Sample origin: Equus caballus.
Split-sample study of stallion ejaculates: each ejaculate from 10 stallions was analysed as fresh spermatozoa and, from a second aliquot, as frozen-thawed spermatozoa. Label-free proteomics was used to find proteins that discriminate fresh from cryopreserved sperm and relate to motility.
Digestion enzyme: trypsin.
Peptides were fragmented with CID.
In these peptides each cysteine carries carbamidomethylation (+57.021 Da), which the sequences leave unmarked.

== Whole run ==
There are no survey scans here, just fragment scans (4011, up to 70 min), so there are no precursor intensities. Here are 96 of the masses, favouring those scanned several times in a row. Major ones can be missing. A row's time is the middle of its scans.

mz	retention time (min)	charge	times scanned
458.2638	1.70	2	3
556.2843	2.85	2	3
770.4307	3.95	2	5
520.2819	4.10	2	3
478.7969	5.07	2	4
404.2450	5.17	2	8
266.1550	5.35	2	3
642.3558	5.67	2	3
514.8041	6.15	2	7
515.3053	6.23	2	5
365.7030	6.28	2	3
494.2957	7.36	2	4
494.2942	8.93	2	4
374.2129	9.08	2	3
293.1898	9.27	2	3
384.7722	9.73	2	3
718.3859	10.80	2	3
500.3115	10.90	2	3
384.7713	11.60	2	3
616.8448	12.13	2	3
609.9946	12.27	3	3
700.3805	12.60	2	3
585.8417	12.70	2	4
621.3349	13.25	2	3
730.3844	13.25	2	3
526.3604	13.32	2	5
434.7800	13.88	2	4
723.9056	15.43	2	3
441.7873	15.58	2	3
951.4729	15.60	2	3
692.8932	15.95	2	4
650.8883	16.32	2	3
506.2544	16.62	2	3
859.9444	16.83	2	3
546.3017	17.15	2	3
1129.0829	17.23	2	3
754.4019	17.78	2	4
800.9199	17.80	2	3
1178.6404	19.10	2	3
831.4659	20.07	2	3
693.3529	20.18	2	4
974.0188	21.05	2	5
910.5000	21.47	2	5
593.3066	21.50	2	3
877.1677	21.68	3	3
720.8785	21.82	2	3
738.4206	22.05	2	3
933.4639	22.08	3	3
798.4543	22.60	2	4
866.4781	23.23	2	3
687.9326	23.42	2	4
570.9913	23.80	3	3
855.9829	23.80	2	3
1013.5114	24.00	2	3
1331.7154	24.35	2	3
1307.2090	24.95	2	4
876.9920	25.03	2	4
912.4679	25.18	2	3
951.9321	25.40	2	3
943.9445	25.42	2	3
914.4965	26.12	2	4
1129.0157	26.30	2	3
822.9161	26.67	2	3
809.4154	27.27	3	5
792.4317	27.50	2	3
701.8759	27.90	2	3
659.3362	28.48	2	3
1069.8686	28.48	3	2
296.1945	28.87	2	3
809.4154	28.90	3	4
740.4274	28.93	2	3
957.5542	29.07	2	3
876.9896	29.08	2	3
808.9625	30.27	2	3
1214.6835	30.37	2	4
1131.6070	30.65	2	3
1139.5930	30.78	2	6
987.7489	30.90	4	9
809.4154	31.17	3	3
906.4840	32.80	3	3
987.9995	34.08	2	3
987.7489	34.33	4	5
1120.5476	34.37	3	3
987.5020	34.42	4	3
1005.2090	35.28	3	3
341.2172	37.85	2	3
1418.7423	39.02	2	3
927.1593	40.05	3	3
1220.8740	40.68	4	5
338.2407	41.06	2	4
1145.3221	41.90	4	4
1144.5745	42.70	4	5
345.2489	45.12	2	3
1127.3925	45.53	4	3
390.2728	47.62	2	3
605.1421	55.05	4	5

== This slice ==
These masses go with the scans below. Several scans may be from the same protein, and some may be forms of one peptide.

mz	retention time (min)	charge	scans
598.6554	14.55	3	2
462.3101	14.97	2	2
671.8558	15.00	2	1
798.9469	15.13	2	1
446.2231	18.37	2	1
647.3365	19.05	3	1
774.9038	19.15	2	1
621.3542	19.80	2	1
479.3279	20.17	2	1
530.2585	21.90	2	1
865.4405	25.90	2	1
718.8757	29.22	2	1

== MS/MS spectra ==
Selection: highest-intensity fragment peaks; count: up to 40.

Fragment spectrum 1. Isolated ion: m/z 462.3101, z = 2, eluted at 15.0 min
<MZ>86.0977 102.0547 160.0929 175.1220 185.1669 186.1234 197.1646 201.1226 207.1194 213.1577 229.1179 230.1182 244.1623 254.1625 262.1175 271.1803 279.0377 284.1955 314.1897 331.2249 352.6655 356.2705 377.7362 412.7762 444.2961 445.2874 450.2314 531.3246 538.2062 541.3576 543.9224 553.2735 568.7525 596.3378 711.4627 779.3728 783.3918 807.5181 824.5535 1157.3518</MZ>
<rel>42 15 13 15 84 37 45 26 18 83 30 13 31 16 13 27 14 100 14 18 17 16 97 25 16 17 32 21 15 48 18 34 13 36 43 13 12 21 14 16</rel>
Fragment assignments:
* 175.12 = y1 +R
* 331.22 = y2 +R
* 444.30 = y3 +L
* 541.36 = y4 +P
* 271.18 = y4²⁺
* 711.46 = y6 +AV
* 824.55 = y7 +L
* 412.78 = y7²⁺
* 213.16 = b2 +VL
* 284.20 = b3 +A
* 314.19 = y2-NH3
* 807.52 = y7-NH3
* 185.17 = a2
* 86.10 = immonium L/I
Interpretation: VLAVPLRR
Certainty: 0.99

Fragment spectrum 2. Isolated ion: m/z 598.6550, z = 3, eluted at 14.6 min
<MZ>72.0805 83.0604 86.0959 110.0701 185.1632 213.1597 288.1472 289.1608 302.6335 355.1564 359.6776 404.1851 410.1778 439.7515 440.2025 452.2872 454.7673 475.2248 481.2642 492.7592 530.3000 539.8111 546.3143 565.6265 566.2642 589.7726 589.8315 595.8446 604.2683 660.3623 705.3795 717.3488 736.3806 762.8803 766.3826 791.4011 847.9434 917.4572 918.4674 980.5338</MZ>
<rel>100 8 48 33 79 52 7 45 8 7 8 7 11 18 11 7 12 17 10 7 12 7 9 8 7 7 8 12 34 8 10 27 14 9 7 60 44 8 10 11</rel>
Fragment assignments:
* 289.16 = y2 +NR
* 404.19 = y3 +D
* 475.22 = y4 +A
* 604.27 = y5 +E
* 302.63 = y5²⁺
* 717.35 = y6 +L
* 917.46 = y8 +TV
* 705.38 = y13²⁺
* 762.88 = y14²⁺ +D
* 791.40 = y15²⁺ +G
* 847.94 = y16²⁺ +L
* 565.63 = y16³⁺
* 213.16 = b2 +VL
* 595.84 = b12²⁺
* 660.36 = b13²⁺ +E
* 481.26 = b10-NH3²⁺
* 530.30 = b11-H2O²⁺
* 185.16 = a2
* 72.08 = immonium V
* 86.10 = immonium L/I
* 110.07 = immonium H
Interpretation: VLGDAGHKVTVLEADNR
Certainty: 0.99

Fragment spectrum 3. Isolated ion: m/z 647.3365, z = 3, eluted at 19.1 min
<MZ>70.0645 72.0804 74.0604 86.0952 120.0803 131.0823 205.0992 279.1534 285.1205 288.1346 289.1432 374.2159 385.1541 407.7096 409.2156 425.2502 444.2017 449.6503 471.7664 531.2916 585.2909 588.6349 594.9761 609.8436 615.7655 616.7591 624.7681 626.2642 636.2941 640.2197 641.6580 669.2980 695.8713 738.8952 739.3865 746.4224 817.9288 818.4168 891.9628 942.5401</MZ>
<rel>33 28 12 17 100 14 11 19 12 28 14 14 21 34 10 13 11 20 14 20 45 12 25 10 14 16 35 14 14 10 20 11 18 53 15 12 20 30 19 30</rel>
Fragment assignments:
* 74.06 = y1²⁺ +K
* 746.42 = y6
* 942.54 = y8 +PV
* 471.77 = y8²⁺
* 609.84 = y10²⁺ +YI
* 738.90 = y13²⁺ +SGN
* 817.93 = y15²⁺ +GT
* 288.13 = b3-H2O
* 131.08 = a2
* 641.66 = p-NH3³⁺
* 205.10 = int(FG)
* 70.06 = immonium P
* 72.08 = immonium V
* 86.10 = immonium L/I
* 120.08 = immonium F
Interpretation: ASFGTSGNYIPVSELNRK
Certainty: 0.90

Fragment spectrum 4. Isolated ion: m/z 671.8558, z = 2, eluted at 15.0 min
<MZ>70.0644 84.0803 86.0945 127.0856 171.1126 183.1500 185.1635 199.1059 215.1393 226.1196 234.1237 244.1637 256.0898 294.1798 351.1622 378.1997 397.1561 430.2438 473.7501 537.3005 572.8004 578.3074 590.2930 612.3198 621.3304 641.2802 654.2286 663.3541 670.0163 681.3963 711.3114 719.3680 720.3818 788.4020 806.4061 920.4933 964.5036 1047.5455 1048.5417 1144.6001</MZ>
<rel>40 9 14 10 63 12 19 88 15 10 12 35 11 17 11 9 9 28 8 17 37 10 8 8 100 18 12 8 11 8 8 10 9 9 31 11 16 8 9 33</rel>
Fragment assignments:
* 719.37 = y7
* 806.41 = y8 +S
* 1047.55 = y10 +QI
* 1144.60 = y11 +P
* 572.80 = y11²⁺
* 621.33 = y12²⁺ +P
* 199.11 = b2 +TP
* 537.30 = b5 +PQI
* 964.50 = b10
* 788.40 = y8-H2O
* 612.32 = y12-H2O²⁺
* 171.11 = a2
* 226.12 = int(PQ)
* 70.06 = immonium P
* 84.08 = immonium K-NH3
* 86.09 = immonium L/I
* 1048.54 = y10 13C
Interpretation: TPPQISPAATMTK
Certainty: 0.99

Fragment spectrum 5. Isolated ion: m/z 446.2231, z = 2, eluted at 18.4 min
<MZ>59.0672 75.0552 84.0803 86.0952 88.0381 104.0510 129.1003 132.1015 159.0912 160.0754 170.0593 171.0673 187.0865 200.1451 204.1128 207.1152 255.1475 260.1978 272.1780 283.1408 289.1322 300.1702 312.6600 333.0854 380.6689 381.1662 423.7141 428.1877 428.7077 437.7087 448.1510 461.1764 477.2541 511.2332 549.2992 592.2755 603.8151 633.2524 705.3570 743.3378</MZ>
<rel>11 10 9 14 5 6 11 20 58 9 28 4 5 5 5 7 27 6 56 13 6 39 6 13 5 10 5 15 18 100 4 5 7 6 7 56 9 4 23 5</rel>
Fragment assignments:
* 132.10 = y1 +L
* 260.20 = y2 +K
* 477.25 = y4 +GC
* 592.28 = y5 +D
* 705.36 = y6 +L
* 300.17 = b2 +WL
* 380.67 = b6²⁺
* 272.18 = a2
* 437.71 = p-NH3²⁺
* 289.13 = int(CK)
* 333.09 = int(DGC)
* 84.08 = immonium K-NH3
* 86.10 = immonium L/I
* 88.04 = immonium D
* 159.09 = immonium W
Interpretation: WLDGCKL
Certainty: 0.98

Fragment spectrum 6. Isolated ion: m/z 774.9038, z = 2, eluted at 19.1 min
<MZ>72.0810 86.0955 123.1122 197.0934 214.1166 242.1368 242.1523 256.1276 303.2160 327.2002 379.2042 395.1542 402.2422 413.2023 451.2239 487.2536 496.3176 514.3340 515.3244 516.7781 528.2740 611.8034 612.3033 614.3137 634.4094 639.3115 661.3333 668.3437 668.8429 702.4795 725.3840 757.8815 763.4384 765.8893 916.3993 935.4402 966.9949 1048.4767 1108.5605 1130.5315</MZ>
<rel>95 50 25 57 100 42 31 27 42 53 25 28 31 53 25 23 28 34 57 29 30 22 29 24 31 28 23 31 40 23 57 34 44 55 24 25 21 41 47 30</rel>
Fragment assignments:
* 303.22 = y2 +RK
* 634.41 = y5 +ALF
* 763.44 = y6 +E
* 1108.56 = y9 +SEE
* 611.80 = y10²⁺ +N
* 668.34 = y11²⁺ +L
* 214.12 = b2 +VN
* 327.20 = b3 +L
* 528.27 = b5 +NS
* 197.09 = b2-NH3
* 639.31 = b6-H2O
* 765.89 = p-H2O²⁺
* 72.08 = immonium V
* 86.10 = immonium L/I
* 612.30 = y10²⁺ 13C
* 668.84 = y11²⁺ 13C
Interpretation: VNLNSEEEALFRK
Certainty: 0.99

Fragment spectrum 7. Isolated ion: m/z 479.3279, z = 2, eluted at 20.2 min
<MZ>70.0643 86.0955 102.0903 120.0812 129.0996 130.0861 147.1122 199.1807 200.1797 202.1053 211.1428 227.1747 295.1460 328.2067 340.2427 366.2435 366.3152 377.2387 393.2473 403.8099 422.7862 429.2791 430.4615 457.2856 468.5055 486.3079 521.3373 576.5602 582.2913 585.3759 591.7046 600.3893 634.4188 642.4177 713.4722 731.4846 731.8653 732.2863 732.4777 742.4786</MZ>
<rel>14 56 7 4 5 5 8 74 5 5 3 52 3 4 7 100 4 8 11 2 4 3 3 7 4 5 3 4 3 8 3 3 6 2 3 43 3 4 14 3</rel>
Fragment assignments:
* 147.11 = y1 +K
* 393.25 = y3 +FV
* 521.34 = y4 +K
* 634.42 = y5 +L
* 731.48 = y6 +P
* 366.24 = y6²⁺
* 422.79 = y7²⁺ +L
* 227.17 = b2 +LL
* 130.09 = y1-NH3
* 199.18 = a2
* 211.14 = int(LP)
* 486.31 = int(PLKF)
* 585.38 = int(PLKFV)
* 70.06 = immonium P
* 86.10 = immonium L/I
* 120.08 = immonium F
Interpretation: LLPLKFVK
Certainty: 0.99

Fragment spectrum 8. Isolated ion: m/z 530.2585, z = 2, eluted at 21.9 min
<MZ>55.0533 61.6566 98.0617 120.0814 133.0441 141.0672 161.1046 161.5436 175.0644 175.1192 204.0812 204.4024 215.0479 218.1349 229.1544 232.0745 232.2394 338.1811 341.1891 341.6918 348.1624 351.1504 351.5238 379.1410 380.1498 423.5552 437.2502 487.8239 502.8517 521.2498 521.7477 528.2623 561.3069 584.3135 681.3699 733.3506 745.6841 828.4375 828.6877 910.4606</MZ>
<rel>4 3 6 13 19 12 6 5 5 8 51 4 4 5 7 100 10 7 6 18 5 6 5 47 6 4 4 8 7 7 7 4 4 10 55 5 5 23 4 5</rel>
Fragment assignments:
* 175.12 = y1 +R
* 338.18 = y2 +Y
* 437.25 = y3 +V
* 584.31 = y4 +F
* 681.37 = y5 +P
* 341.19 = y5²⁺
* 828.44 = y6 +F
* 232.07 = b2 +CA
* 379.14 = b3 +F
* 133.04 = a1
* 204.08 = a2
* 351.15 = a3
* 521.25 = p-H2O²⁺
* 521.75 = p-NH3²⁺
* 120.08 = immonium F
Interpretation: CAFPFVYR
Certainty: 0.99

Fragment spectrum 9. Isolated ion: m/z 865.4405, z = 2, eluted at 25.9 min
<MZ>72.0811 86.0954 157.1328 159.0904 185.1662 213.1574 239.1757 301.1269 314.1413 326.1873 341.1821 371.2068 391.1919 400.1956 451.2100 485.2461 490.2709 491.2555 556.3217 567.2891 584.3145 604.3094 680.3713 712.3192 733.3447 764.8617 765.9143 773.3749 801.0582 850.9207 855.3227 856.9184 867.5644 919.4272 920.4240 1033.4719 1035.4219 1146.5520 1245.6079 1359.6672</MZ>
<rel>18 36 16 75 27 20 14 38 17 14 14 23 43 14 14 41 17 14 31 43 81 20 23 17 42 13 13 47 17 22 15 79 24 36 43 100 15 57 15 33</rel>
Fragment assignments:
* 391.19 = y3 +SER
* 490.27 = y4 +V
* 604.31 = y5 +N
* 733.34 = y6 +E
* 919.43 = y7 +W
* 1033.47 = y8 +N
* 1146.55 = y9 +I
* 1245.61 = y10 +V
* 1359.67 = y11 +N
* 773.37 = y12²⁺ +W
* 371.21 = b3 +AIW
* 485.25 = b4 +N
* 584.31 = b5 +V
* 451.21 = y7-H2O²⁺
* 764.86 = y12-NH3²⁺
* 567.29 = b5-NH3
* 680.37 = b6-NH3
* 157.13 = a2
* 556.32 = a5
* 856.92 = p-NH3²⁺
* 185.17 = int(VI-CO)
* 213.16 = int(VI)
* 301.13 = int(WN)
* 400.20 = int(WNV)
* 72.08 = immonium V
* 86.10 = immonium L/I
* 159.09 = immonium W
Interpretation: AIWNVINWENVSER
Certainty: 0.99

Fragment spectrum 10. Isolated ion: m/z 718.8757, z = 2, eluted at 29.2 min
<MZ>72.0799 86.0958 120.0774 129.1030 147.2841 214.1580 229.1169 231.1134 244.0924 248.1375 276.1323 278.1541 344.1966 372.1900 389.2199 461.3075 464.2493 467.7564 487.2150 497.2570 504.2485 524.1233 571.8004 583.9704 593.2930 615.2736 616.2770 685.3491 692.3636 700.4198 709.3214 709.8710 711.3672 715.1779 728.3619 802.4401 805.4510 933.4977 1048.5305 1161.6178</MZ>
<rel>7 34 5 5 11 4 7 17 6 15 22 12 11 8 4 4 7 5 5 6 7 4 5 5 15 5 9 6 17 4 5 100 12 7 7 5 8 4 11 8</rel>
Fragment assignments:
* 278.15 = y2 +MK
* 464.25 = y4 +SV
* 593.29 = y5 +E
* 692.36 = y6 +V
* 805.45 = y7 +L
* 933.50 = y8 +Q
* 1048.53 = y9 +D
* 1161.62 = y10 +I
* 276.13 = b2 +QF
* 389.22 = b3 +I
* 504.25 = b4 +D
* 129.10 = y1-H2O
* 372.19 = b3-NH3
* 487.22 = b4-NH3
* 615.27 = b5-NH3
* 728.36 = b6-NH3
* 248.14 = a2
* 709.87 = p-H2O²⁺
* 229.12 = int(ID)
* 231.11 = int(VM)
* 244.09 = int(DQ)
* 72.08 = immonium V
* 86.10 = immonium L/I
Interpretation: QFIDQLVESVMK
Certainty: 0.99

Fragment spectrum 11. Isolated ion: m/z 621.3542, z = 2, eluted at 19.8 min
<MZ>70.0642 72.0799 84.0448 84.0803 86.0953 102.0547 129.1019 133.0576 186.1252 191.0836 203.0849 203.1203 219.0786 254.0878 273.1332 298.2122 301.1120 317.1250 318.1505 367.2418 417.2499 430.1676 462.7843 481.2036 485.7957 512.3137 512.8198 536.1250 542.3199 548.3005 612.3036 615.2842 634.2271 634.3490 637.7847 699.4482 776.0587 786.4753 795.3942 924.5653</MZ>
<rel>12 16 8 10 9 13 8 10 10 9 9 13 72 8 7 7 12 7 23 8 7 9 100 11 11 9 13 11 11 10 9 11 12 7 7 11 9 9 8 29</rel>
Fragment assignments:
* 699.45 = y6
* 924.57 = y8 +PQ
* 462.78 = y8²⁺
* 512.31 = y9²⁺ +V
* 219.08 = b2 +SM
* 318.15 = b3 +V
* 191.08 = a2
* 70.06 = immonium P
* 72.08 = immonium V
* 84.04 = immonium Q-NH3
* 86.10 = immonium L/I
Interpretation: SMVPQQALVIR
Certainty: 0.90

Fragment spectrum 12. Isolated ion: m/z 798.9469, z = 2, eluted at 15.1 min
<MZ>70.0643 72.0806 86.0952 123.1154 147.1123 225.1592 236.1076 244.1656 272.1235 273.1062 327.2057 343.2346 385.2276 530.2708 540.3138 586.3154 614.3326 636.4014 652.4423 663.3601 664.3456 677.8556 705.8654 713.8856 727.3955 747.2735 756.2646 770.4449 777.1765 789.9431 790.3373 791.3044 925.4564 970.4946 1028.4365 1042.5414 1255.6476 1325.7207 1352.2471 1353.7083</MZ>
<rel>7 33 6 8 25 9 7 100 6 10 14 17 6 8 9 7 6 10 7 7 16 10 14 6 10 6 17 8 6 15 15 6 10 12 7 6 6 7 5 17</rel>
Fragment assignments:
* 147.11 = y1 +K
* 244.17 = y2 +P
* 343.23 = y3 +V
* 636.40 = y6 +PPV
* 664.35 = y12²⁺
* 713.89 = y13²⁺ +V
* 770.44 = y14²⁺ +L
* 586.32 = b6
* 1353.71 = b13
* 1325.72 = a13
* 789.94 = p-H2O²⁺
* 70.06 = immonium P
* 72.08 = immonium V
* 86.10 = immonium L/I
Interpretation: GLVNTTSCKPPVVPK
Certainty: 0.90

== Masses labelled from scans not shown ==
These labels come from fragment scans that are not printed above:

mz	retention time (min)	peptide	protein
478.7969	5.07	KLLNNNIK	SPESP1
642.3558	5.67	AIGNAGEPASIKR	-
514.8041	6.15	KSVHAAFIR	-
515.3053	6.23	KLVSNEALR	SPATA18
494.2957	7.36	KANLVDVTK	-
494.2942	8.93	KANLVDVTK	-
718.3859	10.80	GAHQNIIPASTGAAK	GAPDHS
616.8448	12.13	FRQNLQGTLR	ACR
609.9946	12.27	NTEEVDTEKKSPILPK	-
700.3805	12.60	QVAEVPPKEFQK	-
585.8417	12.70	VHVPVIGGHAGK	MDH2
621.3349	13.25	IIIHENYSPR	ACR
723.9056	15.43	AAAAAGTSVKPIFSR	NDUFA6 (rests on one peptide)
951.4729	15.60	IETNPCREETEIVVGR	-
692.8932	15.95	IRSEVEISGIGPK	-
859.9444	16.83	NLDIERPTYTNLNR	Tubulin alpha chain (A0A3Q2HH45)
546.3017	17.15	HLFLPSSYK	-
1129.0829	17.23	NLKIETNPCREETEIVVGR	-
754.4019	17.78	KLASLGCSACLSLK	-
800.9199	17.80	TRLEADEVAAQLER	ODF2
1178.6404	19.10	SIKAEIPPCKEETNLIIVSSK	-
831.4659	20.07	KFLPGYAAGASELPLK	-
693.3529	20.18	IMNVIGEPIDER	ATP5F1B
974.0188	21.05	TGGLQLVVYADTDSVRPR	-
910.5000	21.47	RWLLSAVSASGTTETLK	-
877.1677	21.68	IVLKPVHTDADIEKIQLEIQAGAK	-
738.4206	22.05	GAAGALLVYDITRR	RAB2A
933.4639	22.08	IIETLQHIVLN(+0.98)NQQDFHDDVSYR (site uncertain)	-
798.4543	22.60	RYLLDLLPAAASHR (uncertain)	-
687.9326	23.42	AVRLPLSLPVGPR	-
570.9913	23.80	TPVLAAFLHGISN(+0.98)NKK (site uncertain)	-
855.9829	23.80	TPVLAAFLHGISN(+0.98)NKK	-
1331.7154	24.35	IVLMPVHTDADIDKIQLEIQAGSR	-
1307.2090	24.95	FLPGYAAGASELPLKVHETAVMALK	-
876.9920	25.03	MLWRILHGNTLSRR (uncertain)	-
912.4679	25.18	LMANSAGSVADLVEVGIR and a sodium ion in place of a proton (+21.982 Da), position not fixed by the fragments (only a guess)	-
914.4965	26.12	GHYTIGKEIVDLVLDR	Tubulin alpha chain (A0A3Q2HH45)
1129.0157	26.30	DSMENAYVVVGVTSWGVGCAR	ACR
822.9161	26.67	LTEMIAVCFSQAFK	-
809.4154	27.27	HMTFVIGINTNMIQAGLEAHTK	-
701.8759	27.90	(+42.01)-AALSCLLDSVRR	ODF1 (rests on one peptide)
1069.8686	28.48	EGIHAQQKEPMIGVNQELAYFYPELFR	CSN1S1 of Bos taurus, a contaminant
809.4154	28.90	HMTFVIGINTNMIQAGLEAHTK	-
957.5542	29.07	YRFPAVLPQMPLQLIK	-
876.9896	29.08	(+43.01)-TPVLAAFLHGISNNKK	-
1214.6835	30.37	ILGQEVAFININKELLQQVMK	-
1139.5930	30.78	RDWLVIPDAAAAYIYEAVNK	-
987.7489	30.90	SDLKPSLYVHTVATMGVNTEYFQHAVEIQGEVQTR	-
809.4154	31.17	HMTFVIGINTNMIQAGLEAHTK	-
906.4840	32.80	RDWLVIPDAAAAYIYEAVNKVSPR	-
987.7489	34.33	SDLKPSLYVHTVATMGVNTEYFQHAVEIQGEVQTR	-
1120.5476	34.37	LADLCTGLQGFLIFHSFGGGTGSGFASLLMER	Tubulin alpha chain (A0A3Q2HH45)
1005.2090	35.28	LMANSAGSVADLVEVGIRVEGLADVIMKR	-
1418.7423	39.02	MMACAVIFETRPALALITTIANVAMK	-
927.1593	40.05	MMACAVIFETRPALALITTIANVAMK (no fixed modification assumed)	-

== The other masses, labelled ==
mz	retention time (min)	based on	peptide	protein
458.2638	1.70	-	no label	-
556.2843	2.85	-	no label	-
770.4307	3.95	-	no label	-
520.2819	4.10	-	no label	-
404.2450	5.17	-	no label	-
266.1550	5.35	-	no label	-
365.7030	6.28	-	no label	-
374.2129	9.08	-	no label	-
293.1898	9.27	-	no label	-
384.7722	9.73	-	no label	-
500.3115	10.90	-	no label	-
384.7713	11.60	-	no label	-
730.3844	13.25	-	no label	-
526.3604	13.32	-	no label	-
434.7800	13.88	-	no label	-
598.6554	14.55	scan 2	VLGDAGHKVTVLEADNR	IL4I1
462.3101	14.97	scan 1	VLAVPLRR	H1.7 linker histone, pseudo (A0A9L0T5M4)
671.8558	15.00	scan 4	TPPQISPAATMTK	IQ domain-containing protein N (A0A9L0S995)
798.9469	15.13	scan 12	GLVNTTSCKPPVVPK	SAXO1
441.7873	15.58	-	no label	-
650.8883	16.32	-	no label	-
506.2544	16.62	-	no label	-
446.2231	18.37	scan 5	WLDGCKL	LYZL4
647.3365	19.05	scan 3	ASFGTSGNYIPVSELNRK	Cylicin N-terminal domain-containing protein (A0A3Q2IFN4)
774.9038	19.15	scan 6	VNLNSEEEALFRK	LDHC
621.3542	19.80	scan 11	SMVPQQALVIR	ATP1A4
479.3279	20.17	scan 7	LLPLKFVK	GARIN3
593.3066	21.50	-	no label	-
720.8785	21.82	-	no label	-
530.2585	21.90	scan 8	CAFPFVYR	Seminal plasma protein HSP-1 (P81121)
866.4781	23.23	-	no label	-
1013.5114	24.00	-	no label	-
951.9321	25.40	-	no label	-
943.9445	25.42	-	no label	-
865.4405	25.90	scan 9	AIWNVINWENVSER	Mn-SOD
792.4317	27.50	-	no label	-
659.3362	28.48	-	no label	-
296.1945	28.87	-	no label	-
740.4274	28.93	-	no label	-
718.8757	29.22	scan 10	QFIDQLVESVMK	AKAP4
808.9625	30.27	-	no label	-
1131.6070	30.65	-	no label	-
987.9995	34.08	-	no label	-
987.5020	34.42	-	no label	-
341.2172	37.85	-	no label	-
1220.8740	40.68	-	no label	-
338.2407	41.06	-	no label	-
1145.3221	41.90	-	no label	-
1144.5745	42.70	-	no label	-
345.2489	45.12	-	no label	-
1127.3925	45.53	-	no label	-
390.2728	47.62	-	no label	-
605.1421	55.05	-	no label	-